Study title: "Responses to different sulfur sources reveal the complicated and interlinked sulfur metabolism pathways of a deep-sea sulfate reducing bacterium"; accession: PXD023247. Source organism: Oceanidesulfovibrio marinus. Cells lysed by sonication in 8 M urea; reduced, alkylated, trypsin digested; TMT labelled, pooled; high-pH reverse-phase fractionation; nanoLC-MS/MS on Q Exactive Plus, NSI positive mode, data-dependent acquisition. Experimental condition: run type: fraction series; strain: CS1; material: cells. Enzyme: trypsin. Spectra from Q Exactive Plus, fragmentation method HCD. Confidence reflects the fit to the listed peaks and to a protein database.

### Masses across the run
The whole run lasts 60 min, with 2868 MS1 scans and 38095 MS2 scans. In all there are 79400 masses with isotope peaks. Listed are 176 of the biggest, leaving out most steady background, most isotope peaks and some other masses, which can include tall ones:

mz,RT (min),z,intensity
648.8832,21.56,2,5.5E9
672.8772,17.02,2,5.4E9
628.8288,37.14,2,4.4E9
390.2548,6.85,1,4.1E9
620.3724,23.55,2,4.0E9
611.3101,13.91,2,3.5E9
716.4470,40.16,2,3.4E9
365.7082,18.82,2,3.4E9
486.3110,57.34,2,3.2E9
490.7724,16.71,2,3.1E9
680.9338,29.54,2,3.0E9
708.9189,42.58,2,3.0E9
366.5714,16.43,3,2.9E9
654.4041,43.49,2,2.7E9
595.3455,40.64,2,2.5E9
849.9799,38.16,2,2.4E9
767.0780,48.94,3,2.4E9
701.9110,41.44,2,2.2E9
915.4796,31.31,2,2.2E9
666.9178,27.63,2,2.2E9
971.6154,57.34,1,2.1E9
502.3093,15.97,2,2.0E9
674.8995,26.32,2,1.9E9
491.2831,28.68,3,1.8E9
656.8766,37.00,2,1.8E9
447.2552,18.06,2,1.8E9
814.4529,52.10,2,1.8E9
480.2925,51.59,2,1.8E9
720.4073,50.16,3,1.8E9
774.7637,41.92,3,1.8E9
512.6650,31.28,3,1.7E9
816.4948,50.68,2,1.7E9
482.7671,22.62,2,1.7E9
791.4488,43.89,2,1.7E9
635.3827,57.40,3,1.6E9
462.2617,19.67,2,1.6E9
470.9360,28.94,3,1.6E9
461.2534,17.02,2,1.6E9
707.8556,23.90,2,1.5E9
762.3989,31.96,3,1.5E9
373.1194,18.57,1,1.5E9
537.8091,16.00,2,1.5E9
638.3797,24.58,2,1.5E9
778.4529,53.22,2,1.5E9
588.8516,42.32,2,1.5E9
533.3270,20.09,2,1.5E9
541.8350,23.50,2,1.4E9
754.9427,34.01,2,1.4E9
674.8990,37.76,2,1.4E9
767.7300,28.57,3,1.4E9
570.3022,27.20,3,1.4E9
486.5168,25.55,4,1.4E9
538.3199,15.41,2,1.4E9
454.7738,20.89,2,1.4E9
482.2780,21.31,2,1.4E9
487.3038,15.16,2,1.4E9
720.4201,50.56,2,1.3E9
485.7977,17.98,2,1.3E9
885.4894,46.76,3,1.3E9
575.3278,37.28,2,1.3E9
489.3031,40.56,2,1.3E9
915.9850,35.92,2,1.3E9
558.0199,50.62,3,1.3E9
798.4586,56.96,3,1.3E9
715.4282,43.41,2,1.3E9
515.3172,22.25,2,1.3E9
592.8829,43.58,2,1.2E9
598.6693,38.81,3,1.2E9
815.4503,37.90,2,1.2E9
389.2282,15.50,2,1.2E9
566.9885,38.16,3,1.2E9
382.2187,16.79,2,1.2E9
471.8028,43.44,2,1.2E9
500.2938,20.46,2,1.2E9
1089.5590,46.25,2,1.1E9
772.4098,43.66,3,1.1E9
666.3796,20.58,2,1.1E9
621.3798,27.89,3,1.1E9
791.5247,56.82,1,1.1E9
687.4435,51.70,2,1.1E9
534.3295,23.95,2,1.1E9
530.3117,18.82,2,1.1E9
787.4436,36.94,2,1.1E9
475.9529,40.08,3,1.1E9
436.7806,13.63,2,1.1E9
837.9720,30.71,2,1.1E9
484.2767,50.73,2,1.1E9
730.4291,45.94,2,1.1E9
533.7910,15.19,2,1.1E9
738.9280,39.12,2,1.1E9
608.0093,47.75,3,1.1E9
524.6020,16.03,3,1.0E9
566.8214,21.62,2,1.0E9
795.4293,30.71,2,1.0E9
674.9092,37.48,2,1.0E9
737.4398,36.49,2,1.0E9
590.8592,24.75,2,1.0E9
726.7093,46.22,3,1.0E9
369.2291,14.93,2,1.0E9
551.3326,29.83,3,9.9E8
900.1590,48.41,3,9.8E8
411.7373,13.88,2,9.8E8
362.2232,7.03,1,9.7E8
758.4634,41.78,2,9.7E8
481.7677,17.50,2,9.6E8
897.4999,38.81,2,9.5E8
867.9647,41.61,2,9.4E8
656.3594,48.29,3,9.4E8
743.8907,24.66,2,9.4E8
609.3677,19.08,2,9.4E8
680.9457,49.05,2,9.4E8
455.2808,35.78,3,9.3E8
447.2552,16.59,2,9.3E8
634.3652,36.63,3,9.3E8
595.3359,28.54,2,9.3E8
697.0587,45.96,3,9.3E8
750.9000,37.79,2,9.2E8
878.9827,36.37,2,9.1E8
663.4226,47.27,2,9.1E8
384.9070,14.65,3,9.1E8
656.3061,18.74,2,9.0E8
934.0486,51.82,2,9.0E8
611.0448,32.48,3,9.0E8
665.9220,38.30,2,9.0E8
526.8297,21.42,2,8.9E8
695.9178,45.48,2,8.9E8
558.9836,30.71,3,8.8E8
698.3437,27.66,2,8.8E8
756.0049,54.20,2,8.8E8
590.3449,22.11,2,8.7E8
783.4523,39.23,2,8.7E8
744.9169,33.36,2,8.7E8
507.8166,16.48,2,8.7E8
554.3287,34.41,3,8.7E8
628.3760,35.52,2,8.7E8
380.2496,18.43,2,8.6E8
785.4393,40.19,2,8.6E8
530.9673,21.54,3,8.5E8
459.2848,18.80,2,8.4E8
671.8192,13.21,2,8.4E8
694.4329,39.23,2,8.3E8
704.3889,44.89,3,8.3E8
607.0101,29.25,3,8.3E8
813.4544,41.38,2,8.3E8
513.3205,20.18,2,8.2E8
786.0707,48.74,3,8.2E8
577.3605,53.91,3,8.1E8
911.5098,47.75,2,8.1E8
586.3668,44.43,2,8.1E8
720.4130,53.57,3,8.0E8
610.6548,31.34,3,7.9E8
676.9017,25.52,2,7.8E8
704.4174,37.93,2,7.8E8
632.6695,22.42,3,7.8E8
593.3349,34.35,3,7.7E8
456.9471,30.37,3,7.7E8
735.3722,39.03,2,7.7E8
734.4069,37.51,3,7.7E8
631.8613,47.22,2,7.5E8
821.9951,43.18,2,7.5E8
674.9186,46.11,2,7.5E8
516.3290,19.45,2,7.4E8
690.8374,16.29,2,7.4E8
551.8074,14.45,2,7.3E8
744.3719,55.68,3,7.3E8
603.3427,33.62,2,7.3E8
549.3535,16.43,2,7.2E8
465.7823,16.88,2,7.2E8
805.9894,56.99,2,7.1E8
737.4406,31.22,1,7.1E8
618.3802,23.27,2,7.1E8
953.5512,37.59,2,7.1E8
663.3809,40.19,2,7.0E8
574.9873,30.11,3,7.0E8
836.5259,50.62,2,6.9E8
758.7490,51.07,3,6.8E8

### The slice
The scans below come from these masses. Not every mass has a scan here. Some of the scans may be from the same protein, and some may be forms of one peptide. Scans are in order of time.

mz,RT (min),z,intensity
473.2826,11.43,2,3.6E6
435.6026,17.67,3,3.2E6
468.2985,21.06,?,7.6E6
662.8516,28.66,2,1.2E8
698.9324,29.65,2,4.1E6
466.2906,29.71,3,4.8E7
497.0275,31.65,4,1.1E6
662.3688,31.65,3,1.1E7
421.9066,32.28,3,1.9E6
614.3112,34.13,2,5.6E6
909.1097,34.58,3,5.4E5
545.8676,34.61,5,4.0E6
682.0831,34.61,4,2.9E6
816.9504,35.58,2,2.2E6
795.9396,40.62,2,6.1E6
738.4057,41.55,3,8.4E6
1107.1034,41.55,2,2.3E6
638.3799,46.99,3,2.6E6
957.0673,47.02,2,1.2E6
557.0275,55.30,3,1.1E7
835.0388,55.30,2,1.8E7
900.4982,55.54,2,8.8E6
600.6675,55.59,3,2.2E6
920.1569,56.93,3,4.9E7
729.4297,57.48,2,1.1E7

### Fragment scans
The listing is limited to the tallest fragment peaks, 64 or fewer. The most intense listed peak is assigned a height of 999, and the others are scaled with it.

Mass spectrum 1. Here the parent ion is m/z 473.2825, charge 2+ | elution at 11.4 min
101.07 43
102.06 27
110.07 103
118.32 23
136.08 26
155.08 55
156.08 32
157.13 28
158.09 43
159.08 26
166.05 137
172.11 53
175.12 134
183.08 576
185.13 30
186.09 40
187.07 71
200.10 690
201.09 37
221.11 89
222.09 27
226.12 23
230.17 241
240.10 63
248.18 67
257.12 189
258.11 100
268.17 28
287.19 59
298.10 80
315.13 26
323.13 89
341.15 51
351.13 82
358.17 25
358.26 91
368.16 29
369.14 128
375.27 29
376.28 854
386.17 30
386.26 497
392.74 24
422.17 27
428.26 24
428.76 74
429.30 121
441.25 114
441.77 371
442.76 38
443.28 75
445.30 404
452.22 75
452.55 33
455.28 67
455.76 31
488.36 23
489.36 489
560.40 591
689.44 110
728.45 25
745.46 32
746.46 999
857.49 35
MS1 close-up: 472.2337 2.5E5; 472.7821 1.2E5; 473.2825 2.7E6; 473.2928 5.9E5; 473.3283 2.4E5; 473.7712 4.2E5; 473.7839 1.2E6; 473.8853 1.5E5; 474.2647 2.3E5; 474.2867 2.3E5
First choice: AQGEALK(+229.16)
Confidence: 98%
Annotation: 376.28: y_1 | 489.36: y_2 | 560.40: y_3 | 689.44: y_4 | 746.46: y_5 | 200.10: b_2 | 257.12: b_3 | 386.17: b_4 | 358.26: y_1-H2O | 728.45: y_5-H2O | 857.49: y_6-NH3 | 428.76: y_6-H2O^2 | 183.08: b_2-NH3 | 240.10: b_3-NH3 | 368.16: b_4-H2O | 369.14: b_4-NH3 | 172.11: a_2 | 358.17: a_4 | 157.13: internal-AL-CO | 158.09: internal-QG-CO | 159.08: internal-GE-CO | 185.13: internal-AL | 186.09: internal-QG | 187.07: internal-GE | 201.09: internal-EA | 258.11: internal-GEA | 315.13: internal-QGE | 101.07: imm. Q | 102.06: imm. E | 230.17: whole tag

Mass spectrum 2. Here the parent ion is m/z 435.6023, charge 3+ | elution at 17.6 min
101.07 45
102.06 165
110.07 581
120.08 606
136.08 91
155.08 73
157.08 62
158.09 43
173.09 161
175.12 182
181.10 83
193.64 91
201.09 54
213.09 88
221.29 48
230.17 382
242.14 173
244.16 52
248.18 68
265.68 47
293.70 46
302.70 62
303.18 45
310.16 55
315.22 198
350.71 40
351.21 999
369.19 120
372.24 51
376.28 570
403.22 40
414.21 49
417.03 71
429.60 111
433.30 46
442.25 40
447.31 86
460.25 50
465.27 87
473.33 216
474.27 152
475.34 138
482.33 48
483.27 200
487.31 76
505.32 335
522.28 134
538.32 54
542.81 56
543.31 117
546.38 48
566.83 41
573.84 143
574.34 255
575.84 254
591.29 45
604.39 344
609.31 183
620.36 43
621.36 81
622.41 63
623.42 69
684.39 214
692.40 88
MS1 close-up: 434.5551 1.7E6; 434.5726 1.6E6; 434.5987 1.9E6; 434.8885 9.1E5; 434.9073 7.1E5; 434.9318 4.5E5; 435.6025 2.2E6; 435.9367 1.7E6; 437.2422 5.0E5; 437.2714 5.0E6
First choice: (+229.16)-RLSDVEK(+229.16)
Confidence: 99%
Annotation: 376.28: y_1 | 505.32: y_2 | 604.39: y_3 | 193.64: b_1^2 | 293.70: b_3^2 | 351.21: b_4^2 | 465.27: b_6^2 | 487.31: y_2-H2O | 244.16: y_2-H2O^2 | 482.33: b_2-NH3 | 684.39: b_4-NH3 | 429.60: precursor-H2O^3 | 102.06: imm. E | 230.17: whole tag

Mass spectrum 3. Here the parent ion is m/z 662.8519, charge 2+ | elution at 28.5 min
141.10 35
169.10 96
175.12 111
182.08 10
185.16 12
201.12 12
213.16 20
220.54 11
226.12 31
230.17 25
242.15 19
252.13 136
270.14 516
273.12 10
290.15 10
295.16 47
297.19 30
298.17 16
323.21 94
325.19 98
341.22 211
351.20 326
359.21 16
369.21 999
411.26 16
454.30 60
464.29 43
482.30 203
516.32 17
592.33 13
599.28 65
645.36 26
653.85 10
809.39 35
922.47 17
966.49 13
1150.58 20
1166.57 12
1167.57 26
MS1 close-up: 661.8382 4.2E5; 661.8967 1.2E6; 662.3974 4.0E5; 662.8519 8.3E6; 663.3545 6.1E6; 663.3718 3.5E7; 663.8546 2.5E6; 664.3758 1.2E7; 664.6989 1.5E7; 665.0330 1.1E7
First choice: (+229.16)-ESAYEIIDR
Confidence: 90%
Annotation: 175.12: y_1 | 290.15: y_2 | 516.32: y_4 | 645.36: y_5 | 966.49: y_8 | 359.21: b_1 | 809.39: b_5 | 922.47: b_6 | 1150.58: b_8 | 273.12: y_2-NH3 | 653.85: precursor-H2O^2 | 230.17: whole tag

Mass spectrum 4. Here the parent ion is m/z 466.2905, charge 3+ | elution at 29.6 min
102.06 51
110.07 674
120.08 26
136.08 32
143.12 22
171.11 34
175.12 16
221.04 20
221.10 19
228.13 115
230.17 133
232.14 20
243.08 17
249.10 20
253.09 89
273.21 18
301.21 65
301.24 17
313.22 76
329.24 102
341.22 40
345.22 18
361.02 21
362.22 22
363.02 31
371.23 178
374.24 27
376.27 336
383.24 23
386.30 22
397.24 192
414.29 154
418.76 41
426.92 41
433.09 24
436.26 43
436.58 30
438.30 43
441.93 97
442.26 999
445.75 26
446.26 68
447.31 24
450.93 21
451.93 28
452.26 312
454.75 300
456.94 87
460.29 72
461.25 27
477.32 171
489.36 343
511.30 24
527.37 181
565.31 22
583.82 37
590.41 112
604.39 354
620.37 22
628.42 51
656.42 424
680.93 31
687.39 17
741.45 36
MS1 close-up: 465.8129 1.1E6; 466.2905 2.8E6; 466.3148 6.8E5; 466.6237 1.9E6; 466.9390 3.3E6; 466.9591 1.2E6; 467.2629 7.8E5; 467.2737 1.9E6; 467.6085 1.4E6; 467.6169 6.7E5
First choice: (+229.16)-AILEHDLK(+229.16)
Confidence: 99%
Annotation: 376.27: y_1 | 489.36: y_2 | 604.39: y_3 | 741.45: y_4 | 371.23: y_4^2 | 301.21: b_1 | 414.29: b_2 | 527.37: b_3 | 656.42: b_4 | 397.24: b_5^2 | 454.75: b_6^2 | 511.30: b_7^2 | 362.22: y_4-H2O^2 | 445.75: b_6-H2O^2 | 273.21: a_1 | 386.30: a_2 | 628.42: a_4 | 460.29: precursor-H2O^3 | 253.09: internal-HD | 102.06: imm. E | 110.07: imm. H | 230.17: whole tag

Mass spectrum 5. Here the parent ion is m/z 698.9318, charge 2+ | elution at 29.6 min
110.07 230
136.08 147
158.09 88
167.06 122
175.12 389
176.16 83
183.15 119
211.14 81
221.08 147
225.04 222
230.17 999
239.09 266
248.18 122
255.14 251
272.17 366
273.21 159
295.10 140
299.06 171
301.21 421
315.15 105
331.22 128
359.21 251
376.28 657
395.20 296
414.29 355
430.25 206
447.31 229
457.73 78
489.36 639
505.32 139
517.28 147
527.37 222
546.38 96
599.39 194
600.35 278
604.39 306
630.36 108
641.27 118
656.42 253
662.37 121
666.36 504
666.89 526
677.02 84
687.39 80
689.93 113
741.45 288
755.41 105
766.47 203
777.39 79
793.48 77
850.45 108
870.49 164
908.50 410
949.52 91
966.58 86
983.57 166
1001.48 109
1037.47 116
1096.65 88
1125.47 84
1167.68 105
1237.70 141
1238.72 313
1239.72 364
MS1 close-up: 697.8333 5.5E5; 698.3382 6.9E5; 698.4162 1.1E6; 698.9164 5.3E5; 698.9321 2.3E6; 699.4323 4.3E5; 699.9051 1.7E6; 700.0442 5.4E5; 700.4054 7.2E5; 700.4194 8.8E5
Same neutral mass as scan 4, at another charge and at about the same time. Recurring here: scan 4's b_1, b_2, b_3, b_4, y_1, y_2, y_3 and y_4.
First choice: (+229.16)-AILEHDLK(+229.16)
Confidence: 99%
Annotation: 376.28: y_1 | 489.36: y_2 | 604.39: y_3 | 741.45: y_4 | 870.49: y_5 | 983.57: y_6 | 1096.65: y_7 | 301.21: b_1 | 414.29: b_2 | 527.37: b_3 | 656.42: b_4 | 793.48: b_5 | 908.50: b_6 | 273.21: a_1 | 689.93: precursor-H2O^2 | 110.07: imm. H | 230.17: whole tag
Probably mixed in: (+229.16)-AESIGYVAK(+229.16)/2 at m/z 698.42, with 430.25: b_2 | 447.31: y_2 | 517.28: b_3 | 546.38: y_3 | 630.36: b_4 | 687.39: b_5 | 766.47: y_5 | 850.45: b_6 | 949.52: b_7 | 966.58: y_7

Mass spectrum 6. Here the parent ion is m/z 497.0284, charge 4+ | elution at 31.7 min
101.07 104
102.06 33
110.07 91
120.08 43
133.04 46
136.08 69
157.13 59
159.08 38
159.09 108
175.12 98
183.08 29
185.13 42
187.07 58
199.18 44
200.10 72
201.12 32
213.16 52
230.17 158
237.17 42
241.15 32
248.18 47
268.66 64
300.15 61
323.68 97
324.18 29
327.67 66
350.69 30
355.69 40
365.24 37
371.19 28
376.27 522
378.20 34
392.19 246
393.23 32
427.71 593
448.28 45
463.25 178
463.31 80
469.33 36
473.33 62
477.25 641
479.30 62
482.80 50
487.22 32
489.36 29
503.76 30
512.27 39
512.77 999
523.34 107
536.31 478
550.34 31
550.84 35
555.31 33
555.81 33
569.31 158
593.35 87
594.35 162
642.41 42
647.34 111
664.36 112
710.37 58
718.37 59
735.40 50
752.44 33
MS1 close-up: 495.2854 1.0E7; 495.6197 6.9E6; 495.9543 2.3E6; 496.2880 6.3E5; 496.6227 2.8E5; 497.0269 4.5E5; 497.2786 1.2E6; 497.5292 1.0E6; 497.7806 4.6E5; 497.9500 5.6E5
First choice: (+229.16)-ATDHEAVALIAQC(+57.02)K(+229.16)
Confidence: 99%
Annotation: 376.27: y_1 | 536.31: y_2 | 268.66: y_2^2 | 664.36: y_3 | 735.40: y_4 | 327.67: b_4^2 | 392.19: b_5^2 | 427.71: b_6^2 | 477.25: b_7^2 | 512.77: b_8^2 | 569.31: b_9^2 | 647.34: y_3-NH3 | 324.18: y_3-NH3^2 | 718.37: y_4-NH3 | 593.35: y_9-NH3^2 | 503.76: b_8-H2O^2 | 157.13: internal-AL-CO | 185.13: internal-AL | 200.10: internal-AQ | 300.15: internal-EAV | 371.19: internal-EAVA | 101.07: imm. Q | 102.06: imm. E | 110.07: imm. H | 133.04: imm. C(cam) | 230.17: whole tag

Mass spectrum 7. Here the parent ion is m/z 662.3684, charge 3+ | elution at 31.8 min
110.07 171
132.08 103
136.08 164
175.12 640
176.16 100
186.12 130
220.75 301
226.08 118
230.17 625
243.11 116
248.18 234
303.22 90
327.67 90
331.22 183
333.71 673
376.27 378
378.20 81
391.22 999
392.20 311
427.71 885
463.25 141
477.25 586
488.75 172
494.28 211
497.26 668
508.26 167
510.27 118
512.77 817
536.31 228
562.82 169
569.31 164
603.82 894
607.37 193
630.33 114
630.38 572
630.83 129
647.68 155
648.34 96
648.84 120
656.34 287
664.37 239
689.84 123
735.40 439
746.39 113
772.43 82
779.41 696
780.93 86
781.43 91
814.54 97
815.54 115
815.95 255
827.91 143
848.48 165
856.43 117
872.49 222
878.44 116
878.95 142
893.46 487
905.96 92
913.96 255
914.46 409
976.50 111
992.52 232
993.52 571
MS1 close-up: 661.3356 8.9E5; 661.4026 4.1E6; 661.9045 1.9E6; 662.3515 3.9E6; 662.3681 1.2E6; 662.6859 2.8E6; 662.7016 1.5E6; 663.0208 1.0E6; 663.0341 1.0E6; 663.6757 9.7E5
The same neutral mass as scan 6, at another charge and at about the same time. The peaks in common include scan 6's b_6^2, b_7^2, b_8^2, b_9^2, y_1, y_2, y_3 and y_4.
First choice: (+229.16)-ATDHEAVALIAQC(+57.02)K(+229.16)
Confidence: 99%
Annotation: 376.27: y_1 | 536.31: y_2 | 664.37: y_3 | 735.40: y_4 | 848.48: y_5 | 327.67: b_4^2 | 392.20: b_5^2 | 427.71: b_6^2 | 477.25: b_7^2 | 512.77: b_8^2 | 569.31: b_9^2 | 110.07: imm. H | 230.17: whole tag

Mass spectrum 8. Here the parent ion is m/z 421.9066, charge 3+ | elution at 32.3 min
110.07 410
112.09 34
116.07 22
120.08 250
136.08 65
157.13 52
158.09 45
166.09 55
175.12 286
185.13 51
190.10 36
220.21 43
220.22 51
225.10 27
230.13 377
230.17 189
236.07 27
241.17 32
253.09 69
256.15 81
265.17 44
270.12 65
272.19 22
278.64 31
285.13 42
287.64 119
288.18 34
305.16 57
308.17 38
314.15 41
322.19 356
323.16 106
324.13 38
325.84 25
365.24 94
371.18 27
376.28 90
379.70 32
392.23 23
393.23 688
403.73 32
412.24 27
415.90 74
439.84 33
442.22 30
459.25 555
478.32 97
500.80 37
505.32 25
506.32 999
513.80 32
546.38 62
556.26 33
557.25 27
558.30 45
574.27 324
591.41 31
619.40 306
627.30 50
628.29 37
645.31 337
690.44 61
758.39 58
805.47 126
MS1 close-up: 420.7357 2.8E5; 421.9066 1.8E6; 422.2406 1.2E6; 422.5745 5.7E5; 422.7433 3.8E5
First choice: (+229.16)-YLLAN(+0.98)HFR
Confidence: 99%
Annotation: 175.12: y_1 | 322.19: y_2 | 459.25: y_3 | 230.13: y_3^2 | 574.27: y_4 | 287.64: y_4^2 | 645.31: y_5 | 323.16: y_5^2 | 758.39: y_6 | 379.70: y_6^2 | 393.23: b_1 | 506.32: b_2 | 619.40: b_3 | 690.44: b_4 | 805.47: b_5 | 158.09: y_1-NH3 | 305.16: y_2-NH3 | 442.22: y_3-NH3 | 556.26: y_4-H2O | 557.25: y_4-NH3 | 365.24: a_1 | 478.32: a_2 | 591.41: a_3 | 415.90: precursor-H2O^3 | 157.13: internal-LA-CO | 185.13: internal-LA | 225.10: internal-N(+0.98)H-CO | 253.09: internal-N(+0.98)H | 285.13: internal-HF | 324.13: internal-AN(+0.98)H | 110.07: imm. H | 112.09: imm. R-NH3 | 120.08: imm. F | 136.08: imm. Y | 230.17: whole tag

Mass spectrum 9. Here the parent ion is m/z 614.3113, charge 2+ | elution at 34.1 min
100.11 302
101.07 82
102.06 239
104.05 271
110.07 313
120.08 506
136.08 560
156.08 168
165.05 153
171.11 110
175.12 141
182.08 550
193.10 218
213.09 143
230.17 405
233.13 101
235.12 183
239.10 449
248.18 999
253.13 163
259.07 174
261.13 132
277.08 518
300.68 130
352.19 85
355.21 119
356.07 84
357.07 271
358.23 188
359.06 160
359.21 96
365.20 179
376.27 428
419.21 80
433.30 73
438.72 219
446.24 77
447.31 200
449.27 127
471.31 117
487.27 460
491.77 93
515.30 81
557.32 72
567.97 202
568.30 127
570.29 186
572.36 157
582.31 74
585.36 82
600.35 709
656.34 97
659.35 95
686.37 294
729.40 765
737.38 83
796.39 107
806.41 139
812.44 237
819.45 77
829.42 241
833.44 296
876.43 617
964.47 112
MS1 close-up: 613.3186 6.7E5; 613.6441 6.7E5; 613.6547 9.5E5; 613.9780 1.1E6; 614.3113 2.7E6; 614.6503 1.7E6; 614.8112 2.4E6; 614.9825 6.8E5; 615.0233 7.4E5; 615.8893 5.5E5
First choice: (+229.16)-EQIEM(+15.99)LGY
Confidence: 99%
Annotation: 182.08: y_1 | 239.10: y_2 | 352.19: y_3 | 359.21: b_1 | 487.27: b_2 | 600.35: b_3 | 729.40: b_4 | 876.43: b_5 | 812.44: b_5-CH4SO | 572.36: a_3 | 582.31: precursor-CH4SO^2 | 101.07: imm. Q | 102.06: imm. E | 104.05: imm. M | 136.08: imm. Y | 230.17: whole tag

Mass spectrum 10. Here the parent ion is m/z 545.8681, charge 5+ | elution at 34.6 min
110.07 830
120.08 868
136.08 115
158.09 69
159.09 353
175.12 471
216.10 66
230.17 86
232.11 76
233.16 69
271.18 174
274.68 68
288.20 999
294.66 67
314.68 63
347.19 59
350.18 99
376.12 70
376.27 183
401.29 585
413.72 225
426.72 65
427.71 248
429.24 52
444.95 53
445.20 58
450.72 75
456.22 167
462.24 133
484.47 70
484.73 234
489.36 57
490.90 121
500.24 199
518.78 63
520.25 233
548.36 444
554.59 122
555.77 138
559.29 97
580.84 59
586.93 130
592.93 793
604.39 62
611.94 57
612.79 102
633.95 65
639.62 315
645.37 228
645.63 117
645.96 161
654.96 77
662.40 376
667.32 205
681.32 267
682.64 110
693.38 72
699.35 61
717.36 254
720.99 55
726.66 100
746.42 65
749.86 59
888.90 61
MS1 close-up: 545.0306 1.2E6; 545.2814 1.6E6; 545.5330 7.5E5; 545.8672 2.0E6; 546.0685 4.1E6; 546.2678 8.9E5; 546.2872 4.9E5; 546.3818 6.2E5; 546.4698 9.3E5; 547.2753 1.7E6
First choice: (+229.16)-AEETGHGGAAGGHHYDWTNFILR
Confidence: 99%
Annotation: 175.12: y_1 | 288.20: y_2 | 401.29: y_3 | 548.36: y_4 | 274.68: y_4^2 | 662.40: y_5 | 559.29: b_3 | 717.36: b_5 | 427.71: b_6^2 | 456.22: b_7^2 | 484.73: b_8^2 | 520.25: b_9^2 | 555.77: b_10^2 | 612.79: b_12^2 | 681.32: b_13^2 | 749.86: b_14^2 | 500.24: b_14^3 | 554.59: b_15^3 | 888.90: b_16^2 | 592.93: b_16^3 | 654.96: b_17^3 | 726.66: b_19^3 | 158.09: y_1-NH3 | 271.18: y_2-NH3 | 645.37: y_5-NH3 | 746.42: y_6-NH3 | 699.35: b_5-H2O | 216.10: internal-TN | 110.07: imm. H | 120.08: imm. F | 136.08: imm. Y | 159.09: imm. W | 230.17: whole tag

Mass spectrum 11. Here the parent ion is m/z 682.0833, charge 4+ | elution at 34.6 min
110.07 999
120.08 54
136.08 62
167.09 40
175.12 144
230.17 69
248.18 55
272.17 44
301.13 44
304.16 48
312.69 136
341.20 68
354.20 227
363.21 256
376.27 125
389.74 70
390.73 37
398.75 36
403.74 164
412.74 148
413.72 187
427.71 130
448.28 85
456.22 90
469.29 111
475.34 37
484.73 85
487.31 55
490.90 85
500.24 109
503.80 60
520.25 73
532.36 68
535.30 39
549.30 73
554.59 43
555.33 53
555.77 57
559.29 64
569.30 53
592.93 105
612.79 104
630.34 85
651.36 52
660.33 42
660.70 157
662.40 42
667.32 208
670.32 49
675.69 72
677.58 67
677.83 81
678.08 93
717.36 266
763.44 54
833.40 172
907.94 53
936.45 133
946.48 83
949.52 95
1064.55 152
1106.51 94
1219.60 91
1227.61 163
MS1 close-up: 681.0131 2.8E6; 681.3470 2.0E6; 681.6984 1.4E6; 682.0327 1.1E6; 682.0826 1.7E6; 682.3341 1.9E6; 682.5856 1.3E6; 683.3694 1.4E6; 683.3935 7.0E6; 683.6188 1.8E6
The same neutral mass as scan 10, at another charge and at about the same time. Recurring here: that scan's b_9^2, b_10^2, b_12^2, b_14^3, b_15^3, b_16^3, y_1 and y_5.
First choice: (+229.16)-AEETGHGGAAGGHHYDWTNFILR
Confidence: 99%
Annotation: 175.12: y_1 | 662.40: y_5 | 763.44: y_6 | 949.52: y_7 | 1064.55: y_8 | 1227.61: y_9 | 907.94: y_16^2 | 936.45: y_17^2 | 670.32: y_18^3 | 559.29: b_3 | 660.33: b_4 | 717.36: b_5 | 427.71: b_6^2 | 456.22: b_7^2 | 484.73: b_8^2 | 520.25: b_9^2 | 555.77: b_10^2 | 612.79: b_12^2 | 500.24: b_14^3 | 554.59: b_15^3 | 592.93: b_16^3 | 677.58: precursor-H2O^4 | 677.83: precursor-NH3^4 | 301.13: internal-HY | 110.07: imm. H | 120.08: imm. F | 136.08: imm. Y | 230.17: whole tag | 678.08: precursor-NH3^4 13C

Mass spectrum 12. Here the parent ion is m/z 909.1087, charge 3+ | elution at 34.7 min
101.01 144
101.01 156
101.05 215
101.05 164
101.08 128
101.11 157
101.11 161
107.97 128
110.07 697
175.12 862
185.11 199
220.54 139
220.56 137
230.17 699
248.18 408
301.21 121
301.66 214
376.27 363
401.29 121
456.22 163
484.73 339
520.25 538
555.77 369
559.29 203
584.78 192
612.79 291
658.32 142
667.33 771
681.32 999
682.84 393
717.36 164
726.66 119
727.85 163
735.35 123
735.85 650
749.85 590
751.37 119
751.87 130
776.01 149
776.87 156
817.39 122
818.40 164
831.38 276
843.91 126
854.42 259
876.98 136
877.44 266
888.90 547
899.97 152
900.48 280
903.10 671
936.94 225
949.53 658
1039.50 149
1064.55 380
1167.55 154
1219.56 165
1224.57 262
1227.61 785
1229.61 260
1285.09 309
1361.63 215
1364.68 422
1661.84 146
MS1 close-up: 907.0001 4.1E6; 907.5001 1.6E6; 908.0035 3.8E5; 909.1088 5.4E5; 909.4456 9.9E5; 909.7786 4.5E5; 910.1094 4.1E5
The same neutral mass as scan 10, in a different charge state and at about the same time. Recurring here: scan 10's b_9^2, b_10^2, b_12^2, b_13^2, b_14^2, b_16^2, y_1 and y_3.
First choice: (+229.16)-AEETGHGGAAGGHHYDWTNFILR
Confidence: 99%
Annotation: 175.12: y_1 | 401.29: y_3 | 949.53: y_7 | 1064.55: y_8 | 1227.61: y_9 | 1364.68: y_10 | 682.84: y_10^2 | 751.37: y_11^2 | 843.91: y_14^2 | 301.21: b_1 | 559.29: b_3 | 717.36: b_5 | 854.42: b_6 | 456.22: b_7^2 | 484.73: b_8^2 | 1039.50: b_9 | 520.25: b_9^2 | 555.77: b_10^2 | 1167.55: b_11 | 1224.57: b_12 | 612.79: b_12^2 | 1361.63: b_13 | 681.32: b_13^2 | 749.85: b_14^2 | 831.38: b_15^2 | 888.90: b_16^2 | 1219.56: b_21^2 | 903.10: precursor-H2O^3 | 110.07: imm. H | 230.17: whole tag | 751.87: y_11^2 13C

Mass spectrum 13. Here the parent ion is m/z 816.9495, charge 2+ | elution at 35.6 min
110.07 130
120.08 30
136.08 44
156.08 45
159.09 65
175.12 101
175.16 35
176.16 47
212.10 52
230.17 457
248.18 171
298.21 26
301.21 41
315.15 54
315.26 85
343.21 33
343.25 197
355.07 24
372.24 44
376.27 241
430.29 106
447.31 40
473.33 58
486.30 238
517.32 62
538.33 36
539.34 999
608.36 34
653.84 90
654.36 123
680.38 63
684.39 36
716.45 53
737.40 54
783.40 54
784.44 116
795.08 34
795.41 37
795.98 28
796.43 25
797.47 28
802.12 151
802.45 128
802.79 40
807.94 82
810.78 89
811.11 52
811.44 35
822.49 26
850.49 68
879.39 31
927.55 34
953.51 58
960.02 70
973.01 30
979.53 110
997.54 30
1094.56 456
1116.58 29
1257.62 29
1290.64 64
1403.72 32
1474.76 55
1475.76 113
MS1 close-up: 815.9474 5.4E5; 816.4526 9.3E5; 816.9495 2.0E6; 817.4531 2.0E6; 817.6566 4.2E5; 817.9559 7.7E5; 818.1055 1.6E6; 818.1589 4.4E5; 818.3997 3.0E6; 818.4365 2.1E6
First choice: (+229.16)-LSSYGIEN(+0.98)YK(+229.16)
Confidence: 99%
Annotation: 376.27: y_1 | 539.34: y_2 | 654.36: y_3 | 783.40: y_4 | 953.51: y_6 | 1116.58: y_7 | 1290.64: y_9 | 343.25: b_1 | 430.29: b_2 | 517.32: b_3 | 680.38: b_4 | 737.40: b_5 | 850.49: b_6 | 979.53: b_7 | 1094.56: b_8 | 1257.62: b_9 | 315.26: a_1 | 822.49: a_6 | 807.94: precursor-H2O^2 | 136.08: imm. Y | 230.17: whole tag

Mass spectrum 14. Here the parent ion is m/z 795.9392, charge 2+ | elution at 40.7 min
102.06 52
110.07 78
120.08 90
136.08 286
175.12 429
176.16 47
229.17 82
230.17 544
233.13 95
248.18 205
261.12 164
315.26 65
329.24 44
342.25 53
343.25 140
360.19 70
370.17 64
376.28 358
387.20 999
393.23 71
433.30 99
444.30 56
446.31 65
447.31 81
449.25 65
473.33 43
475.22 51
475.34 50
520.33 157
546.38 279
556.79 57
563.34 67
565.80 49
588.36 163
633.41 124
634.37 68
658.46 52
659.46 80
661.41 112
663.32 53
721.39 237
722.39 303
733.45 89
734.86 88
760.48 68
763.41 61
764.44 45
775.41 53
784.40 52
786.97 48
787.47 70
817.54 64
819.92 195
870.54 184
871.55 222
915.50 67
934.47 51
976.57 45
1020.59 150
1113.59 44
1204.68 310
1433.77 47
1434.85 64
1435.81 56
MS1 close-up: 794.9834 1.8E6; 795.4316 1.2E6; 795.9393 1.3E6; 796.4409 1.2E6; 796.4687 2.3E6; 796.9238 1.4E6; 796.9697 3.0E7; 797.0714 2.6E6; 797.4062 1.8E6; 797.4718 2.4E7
First choice: (+229.16)-YGLAVSGVIDPDR
Confidence: 99%
Annotation: 175.12: y_1 | 387.20: y_3 | 393.23: b_1 | 563.34: b_3 | 733.45: b_5 | 976.57: b_8 | 1204.68: b_10 | 370.17: y_3-NH3 | 136.08: imm. Y | 230.17: whole tag

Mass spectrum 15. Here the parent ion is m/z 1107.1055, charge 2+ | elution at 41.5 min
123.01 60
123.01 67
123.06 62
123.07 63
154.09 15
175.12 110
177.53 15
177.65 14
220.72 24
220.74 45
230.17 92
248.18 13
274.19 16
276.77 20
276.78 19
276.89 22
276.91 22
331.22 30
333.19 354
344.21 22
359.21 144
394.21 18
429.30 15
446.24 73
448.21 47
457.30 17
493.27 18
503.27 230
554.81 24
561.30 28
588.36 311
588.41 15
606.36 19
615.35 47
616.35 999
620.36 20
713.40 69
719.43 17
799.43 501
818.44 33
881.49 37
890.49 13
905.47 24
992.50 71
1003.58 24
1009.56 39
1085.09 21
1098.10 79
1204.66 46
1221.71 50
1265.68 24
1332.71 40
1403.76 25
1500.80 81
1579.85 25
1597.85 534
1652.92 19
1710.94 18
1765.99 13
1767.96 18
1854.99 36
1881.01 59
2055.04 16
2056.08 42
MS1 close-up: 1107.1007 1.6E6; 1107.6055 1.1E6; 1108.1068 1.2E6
First choice: (+229.16)-ESGLPPAQVISSGTVLDSAR
Confidence: 99%
Annotation: 175.12: y_1 | 333.19: y_3 | 448.21: y_4 | 561.30: y_5 | 818.44: y_8 | 905.47: y_9 | 992.50: y_10 | 1204.66: y_12 | 1332.71: y_13 | 1403.76: y_14 | 1500.80: y_15 | 1597.85: y_16 | 799.43: y_16^2 | 1710.94: y_17 | 1767.96: y_18 | 1854.99: y_19 | 359.21: b_1 | 446.24: b_2 | 503.27: b_3 | 616.35: b_4 | 713.40: b_5 | 881.49: b_7 | 1009.56: b_8 | 1221.71: b_10 | 1652.92: b_15 | 1765.99: b_16 | 1881.01: b_17 | 1579.85: y_16-H2O | 331.22: a_1 | 588.36: a_4 | 1098.10: precursor-H2O^2 | 394.21: internal-PPAQ | 493.27: internal-PPAQV | 606.36: internal-PPAQVI | 230.17: whole tag

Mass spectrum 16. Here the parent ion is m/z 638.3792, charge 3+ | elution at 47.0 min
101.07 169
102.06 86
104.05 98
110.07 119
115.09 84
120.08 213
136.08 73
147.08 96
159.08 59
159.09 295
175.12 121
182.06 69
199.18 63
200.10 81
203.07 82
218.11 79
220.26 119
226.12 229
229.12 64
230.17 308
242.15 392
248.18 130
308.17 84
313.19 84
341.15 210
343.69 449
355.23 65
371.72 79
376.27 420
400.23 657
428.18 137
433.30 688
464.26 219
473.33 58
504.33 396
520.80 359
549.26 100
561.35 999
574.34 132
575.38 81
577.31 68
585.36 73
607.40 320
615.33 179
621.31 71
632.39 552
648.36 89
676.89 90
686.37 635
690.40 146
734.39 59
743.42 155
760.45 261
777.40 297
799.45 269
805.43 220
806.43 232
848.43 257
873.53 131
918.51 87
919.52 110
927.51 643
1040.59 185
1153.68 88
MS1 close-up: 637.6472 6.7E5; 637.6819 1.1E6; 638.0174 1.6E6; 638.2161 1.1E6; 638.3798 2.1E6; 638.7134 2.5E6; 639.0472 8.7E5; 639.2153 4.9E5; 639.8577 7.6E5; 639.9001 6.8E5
First choice: (+229.16)-GAQEALQILQAGAGK(+229.16)
Confidence: 99%
Annotation: 376.27: y_1 | 433.30: y_2 | 504.33: y_3 | 561.35: y_4 | 632.39: y_5 | 760.45: y_6 | 873.53: y_7 | 615.33: b_4 | 686.37: b_5 | 799.45: b_6 | 927.51: b_7 | 1040.59: b_8 | 1153.68: b_9 | 743.42: y_6-NH3 | 200.10: internal-AQ | 242.15: internal-LQ | 313.19: internal-ALQ | 355.23: internal-LQI | 101.07: imm. Q | 102.06: imm. E | 230.17: whole tag

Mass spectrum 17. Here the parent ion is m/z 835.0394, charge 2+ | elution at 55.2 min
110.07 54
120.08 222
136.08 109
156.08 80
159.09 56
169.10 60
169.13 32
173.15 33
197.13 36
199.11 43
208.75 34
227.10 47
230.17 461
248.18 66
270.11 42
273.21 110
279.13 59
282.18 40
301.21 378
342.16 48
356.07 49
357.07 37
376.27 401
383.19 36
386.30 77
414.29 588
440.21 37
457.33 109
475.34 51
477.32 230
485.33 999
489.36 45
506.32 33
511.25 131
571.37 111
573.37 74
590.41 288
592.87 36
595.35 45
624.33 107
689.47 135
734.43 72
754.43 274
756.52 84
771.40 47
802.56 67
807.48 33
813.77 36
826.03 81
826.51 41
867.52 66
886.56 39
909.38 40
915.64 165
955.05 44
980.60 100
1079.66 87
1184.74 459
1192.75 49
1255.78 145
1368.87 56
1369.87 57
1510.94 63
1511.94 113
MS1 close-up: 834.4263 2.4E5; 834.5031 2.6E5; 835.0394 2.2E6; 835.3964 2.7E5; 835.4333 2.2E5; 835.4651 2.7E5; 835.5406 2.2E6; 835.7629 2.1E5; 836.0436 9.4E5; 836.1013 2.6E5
First choice: (+229.16)-ALAPGDLLVLTK(+229.16)
Confidence: 99%
Annotation: 376.27: y_1 | 477.32: y_2 | 590.41: y_3 | 689.47: y_4 | 802.56: y_5 | 915.64: y_6 | 1184.74: y_9 | 592.87: y_9^2 | 1255.78: y_10 | 1368.87: y_11 | 301.21: b_1 | 414.29: b_2 | 485.33: b_3 | 754.43: b_6 | 867.52: b_7 | 980.60: b_8 | 1079.66: b_9 | 1192.75: b_10 | 273.21: a_1 | 386.30: a_2 | 457.33: a_3 | 826.03: precursor-H2O^2 | 169.10: internal-AP | 270.11: internal-PGD | 282.18: internal-LAP | 383.19: internal-PGDL | 595.35: internal-PGDLLV | 230.17: whole tag | 1369.87: y_11 13C

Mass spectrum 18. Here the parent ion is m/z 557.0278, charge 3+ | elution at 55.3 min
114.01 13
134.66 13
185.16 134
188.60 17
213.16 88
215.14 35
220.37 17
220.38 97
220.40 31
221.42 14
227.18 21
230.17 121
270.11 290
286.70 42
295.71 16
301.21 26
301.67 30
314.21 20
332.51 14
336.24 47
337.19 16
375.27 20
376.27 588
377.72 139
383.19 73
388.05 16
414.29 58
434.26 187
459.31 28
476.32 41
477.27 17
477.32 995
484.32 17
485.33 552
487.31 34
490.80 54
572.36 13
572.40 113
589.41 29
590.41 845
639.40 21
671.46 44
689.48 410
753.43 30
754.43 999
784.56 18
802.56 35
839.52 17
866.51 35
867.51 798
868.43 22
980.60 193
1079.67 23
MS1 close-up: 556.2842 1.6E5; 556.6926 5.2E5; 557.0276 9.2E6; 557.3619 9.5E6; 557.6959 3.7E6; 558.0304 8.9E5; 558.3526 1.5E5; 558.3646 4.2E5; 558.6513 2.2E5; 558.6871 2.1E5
The same neutral mass as scan 17, in a different charge state and at about the same time. Shared peaks include that scan's b_7, b_8, b_9, y_1, y_2, y_3, y_4 and y_5.
First choice: (+229.16)-ALAPGDLLVLTK(+229.16)
Confidence: 99%
Annotation: 376.27: y_1 | 477.32: y_2 | 590.41: y_3 | 295.71: y_3^2 | 689.48: y_4 | 802.56: y_5 | 301.21: b_1 | 414.29: b_2 | 485.33: b_3 | 639.40: b_5 | 754.43: b_6 | 867.51: b_7 | 980.60: b_8 | 1079.67: b_9 | 459.31: y_2-H2O | 572.40: y_3-H2O | 286.70: y_3-H2O^2 | 671.46: y_4-H2O | 336.24: y_4-H2O^2 | 839.52: a_7 | 185.16: internal-LV-CO | 213.16: internal-LV | 215.14: internal-LT | 227.18: internal-LL | 270.11: internal-PGD | 314.21: internal-VLT | 383.19: internal-PGDL | 230.17: whole tag

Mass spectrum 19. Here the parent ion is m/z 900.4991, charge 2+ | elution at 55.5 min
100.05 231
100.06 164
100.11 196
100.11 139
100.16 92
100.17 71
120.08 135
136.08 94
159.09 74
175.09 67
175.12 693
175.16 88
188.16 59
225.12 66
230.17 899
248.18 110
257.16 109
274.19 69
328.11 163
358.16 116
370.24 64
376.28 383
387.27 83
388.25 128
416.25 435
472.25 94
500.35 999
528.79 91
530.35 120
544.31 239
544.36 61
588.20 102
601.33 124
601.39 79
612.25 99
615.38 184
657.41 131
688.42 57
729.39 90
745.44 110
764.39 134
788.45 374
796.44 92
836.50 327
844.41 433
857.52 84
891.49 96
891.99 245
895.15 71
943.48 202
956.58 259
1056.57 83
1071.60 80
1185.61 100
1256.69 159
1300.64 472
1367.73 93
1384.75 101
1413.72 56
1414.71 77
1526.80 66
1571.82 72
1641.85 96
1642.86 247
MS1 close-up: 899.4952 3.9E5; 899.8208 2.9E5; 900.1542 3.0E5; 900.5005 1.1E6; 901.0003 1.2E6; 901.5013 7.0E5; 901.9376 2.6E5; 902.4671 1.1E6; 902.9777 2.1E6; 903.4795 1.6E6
First choice: (+229.16)-WQGQDVLEDILVR
Confidence: 99%
Annotation: 175.12: y_1 | 274.19: y_2 | 387.27: y_3 | 500.35: y_4 | 615.38: y_5 | 857.52: y_7 | 956.58: y_8 | 1071.60: y_9 | 1256.69: y_11 | 1384.75: y_12 | 416.25: b_1 | 544.31: b_2 | 601.33: b_3 | 729.39: b_4 | 844.41: b_5 | 943.48: b_6 | 1056.57: b_7 | 1185.61: b_8 | 1300.64: b_9 | 1413.72: b_10 | 1526.80: b_11 | 257.16: y_2-NH3 | 370.24: y_3-NH3 | 1367.73: y_12-NH3 | 388.25: a_1 | 891.49: precursor-H2O^2 | 891.99: precursor-NH3^2 | 358.16: internal-LED | 159.09: imm. W | 230.17: whole tag | 1414.71: b_10 13C

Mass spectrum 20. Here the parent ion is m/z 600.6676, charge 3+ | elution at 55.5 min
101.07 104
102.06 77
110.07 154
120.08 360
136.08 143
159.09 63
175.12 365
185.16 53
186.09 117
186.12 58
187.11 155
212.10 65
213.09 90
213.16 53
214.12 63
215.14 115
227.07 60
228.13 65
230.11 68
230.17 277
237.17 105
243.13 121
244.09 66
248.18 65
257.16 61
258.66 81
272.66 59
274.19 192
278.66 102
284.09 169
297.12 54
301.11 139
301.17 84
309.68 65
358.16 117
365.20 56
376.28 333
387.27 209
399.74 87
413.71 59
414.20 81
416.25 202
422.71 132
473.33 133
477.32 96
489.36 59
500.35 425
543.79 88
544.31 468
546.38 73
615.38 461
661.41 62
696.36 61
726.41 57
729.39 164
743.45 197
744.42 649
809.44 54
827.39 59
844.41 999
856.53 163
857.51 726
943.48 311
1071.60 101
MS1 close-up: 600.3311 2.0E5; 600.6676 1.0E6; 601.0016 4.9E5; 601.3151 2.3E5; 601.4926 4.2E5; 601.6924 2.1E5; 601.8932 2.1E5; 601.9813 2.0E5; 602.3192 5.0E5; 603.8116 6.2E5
The same neutral mass as scan 19, at another charge and at about the same time. The peaks in common include scan 19's b_6, y_1, y_2, y_3, y_4, y_5, y_7 and y_9.
First choice: (+229.16)-WQGQDVLEDILVR
Confidence: 99%
Annotation: 175.12: y_1 | 274.19: y_2 | 387.27: y_3 | 500.35: y_4 | 615.38: y_5 | 744.42: y_6 | 857.51: y_7 | 1071.60: y_9 | 416.25: b_1 | 544.31: b_2 | 729.39: b_4 | 844.41: b_5 | 943.48: b_6 | 257.16: y_2-NH3 | 726.41: y_6-H2O | 827.39: b_5-NH3 | 185.16: internal-VL-CO | 186.09: internal-QG | 213.16: internal-VL | 215.14: internal-LE-CO | 243.13: internal-LE | 244.09: internal-QD | 301.11: internal-GQD | 358.16: internal-LED | 101.07: imm. Q | 102.06: imm. E | 159.09: imm. W | 230.17: whole tag

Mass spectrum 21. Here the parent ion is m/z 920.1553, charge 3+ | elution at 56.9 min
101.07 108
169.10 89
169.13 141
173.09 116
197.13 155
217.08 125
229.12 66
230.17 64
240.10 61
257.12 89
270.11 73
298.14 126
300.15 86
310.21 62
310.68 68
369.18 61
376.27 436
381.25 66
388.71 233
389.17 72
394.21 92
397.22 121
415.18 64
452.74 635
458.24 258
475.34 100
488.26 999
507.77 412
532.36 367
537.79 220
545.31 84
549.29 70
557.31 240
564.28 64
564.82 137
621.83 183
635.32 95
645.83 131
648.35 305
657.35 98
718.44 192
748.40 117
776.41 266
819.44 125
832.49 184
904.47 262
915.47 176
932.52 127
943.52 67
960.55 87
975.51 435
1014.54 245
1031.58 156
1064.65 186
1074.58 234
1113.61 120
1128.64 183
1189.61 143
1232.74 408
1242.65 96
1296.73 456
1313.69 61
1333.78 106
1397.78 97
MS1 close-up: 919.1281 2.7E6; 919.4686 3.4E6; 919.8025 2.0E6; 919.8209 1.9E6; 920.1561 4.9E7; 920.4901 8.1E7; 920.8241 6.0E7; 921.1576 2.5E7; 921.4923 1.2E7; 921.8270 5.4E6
First choice: (+229.16)-DSINQQVVEAVDEAAQNWGVK(+229.16)
Confidence: 99%
Annotation: 376.27: y_1 | 475.34: y_2 | 532.36: y_3 | 718.44: y_4 | 832.49: y_5 | 960.55: y_6 | 1031.58: y_7 | 776.41: y_19^3 | 545.31: b_3 | 915.47: b_6 | 1014.54: b_7 | 1113.61: b_8 | 1242.65: b_9 | 1313.69: b_10 | 943.52: y_6-NH3 | 300.15: internal-VEA | 415.18: internal-EAVD | 101.07: imm. Q | 230.17: whole tag

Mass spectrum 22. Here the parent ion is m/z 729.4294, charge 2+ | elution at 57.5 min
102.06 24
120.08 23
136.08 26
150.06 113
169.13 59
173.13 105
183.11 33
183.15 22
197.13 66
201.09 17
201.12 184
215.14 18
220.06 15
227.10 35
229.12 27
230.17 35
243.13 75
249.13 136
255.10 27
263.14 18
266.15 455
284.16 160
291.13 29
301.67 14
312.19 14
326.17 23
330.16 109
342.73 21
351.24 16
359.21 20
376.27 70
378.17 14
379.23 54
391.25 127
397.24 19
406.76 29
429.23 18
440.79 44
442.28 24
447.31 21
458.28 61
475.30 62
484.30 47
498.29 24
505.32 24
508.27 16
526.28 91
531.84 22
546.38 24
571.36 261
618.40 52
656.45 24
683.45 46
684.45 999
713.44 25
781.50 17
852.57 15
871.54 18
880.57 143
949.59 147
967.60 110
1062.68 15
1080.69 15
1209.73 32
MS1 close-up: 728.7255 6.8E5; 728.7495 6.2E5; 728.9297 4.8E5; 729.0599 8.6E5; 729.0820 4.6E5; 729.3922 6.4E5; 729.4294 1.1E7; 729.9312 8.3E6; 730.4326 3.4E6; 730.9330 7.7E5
First choice: unknown

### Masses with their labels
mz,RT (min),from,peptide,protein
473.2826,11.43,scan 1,AQGEALK(+229.16),atpF
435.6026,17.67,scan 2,(+229.16)-RLSDVEK(+229.16),atpF
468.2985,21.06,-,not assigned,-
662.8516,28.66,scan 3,(+229.16)-ESAYEIIDR,ldh
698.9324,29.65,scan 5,(+229.16)-AILEHDLK(+229.16),selD
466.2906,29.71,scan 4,(+229.16)-AILEHDLK(+229.16),selD
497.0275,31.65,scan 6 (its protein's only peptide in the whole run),(+229.16)-ATDHEAVALIAQC(+57.02)K(+229.16),L-threonylcarbamoyladenylate synthase (A0A6P1ZHC2) (rests on one peptide)
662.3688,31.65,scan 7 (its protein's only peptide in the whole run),(+229.16)-ATDHEAVALIAQC(+57.02)K(+229.16),L-threonylcarbamoyladenylate synthase (A0A6P1ZHC2) (rests on one peptide)
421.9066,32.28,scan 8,(+229.16)-YLLAN(+0.98)HFR,ldh
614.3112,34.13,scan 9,(+229.16)-EQIEM(+15.99)LGY,ldh
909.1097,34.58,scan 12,(+229.16)-AEETGHGGAAGGHHYDWTNFILR,atpF
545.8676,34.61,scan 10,(+229.16)-AEETGHGGAAGGHHYDWTNFILR,atpF
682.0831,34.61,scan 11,(+229.16)-AEETGHGGAAGGHHYDWTNFILR,atpF
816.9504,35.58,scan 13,(+229.16)-LSSYGIEN(+0.98)YK(+229.16),Paraslipin (A0ABX6NDZ1)
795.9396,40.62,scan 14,(+229.16)-YGLAVSGVIDPDR,selD
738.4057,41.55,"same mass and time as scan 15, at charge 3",(+229.16)-ESGLPPAQVISSGTVLDSAR,ldh
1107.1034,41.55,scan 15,(+229.16)-ESGLPPAQVISSGTVLDSAR,ldh
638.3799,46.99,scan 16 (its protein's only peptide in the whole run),(+229.16)-GAQEALQILQAGAGK(+229.16),Response regulator (A0ABX6NLR5) (rests on one peptide)
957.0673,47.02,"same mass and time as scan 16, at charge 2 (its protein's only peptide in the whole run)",(+229.16)-GAQEALQILQAGAGK(+229.16),Response regulator (A0ABX6NLR5) (rests on one peptide)
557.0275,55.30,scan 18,(+229.16)-ALAPGDLLVLTK(+229.16),selD
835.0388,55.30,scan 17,(+229.16)-ALAPGDLLVLTK(+229.16),selD
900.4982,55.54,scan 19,(+229.16)-WQGQDVLEDILVR,selD
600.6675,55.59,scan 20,(+229.16)-WQGQDVLEDILVR,selD
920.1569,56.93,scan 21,(+229.16)-DSINQQVVEAVDEAAQNWGVK(+229.16),Paraslipin (A0ABX6NDZ1)
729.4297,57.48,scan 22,not assigned,-

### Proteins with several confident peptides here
- Scans 1, 2, 10, 11 and 12: 3 peptides of ATP synthase subunit b (atpF, A0A6P1ZK30). These scans cover residues 24-46, 93-99 and 117-123 of its 195 residues.
- Scans 3, 8, 9 and 15: 4 peptides of L-lactate dehydrogenase (ldh, A0ABX6NJK7). These scans cover residues 136-155, 158-165, 222-230 and 310-317 of its 317 residues.
- Scans 4, 5, 14, 17, 18, 19 and 20: 4 peptides of Selenide, water dikinase (selD, A0A6P1ZGE6). These scans cover residues 149-161, 167-178, 193-205 and 217-224 of its 357 residues.
- Scans 13 and 21: 2 peptides of Paraslipin (E8L03_07715, A0ABX6NDZ1). These scans cover residues 99-108 and 136-156 of its 310 residues.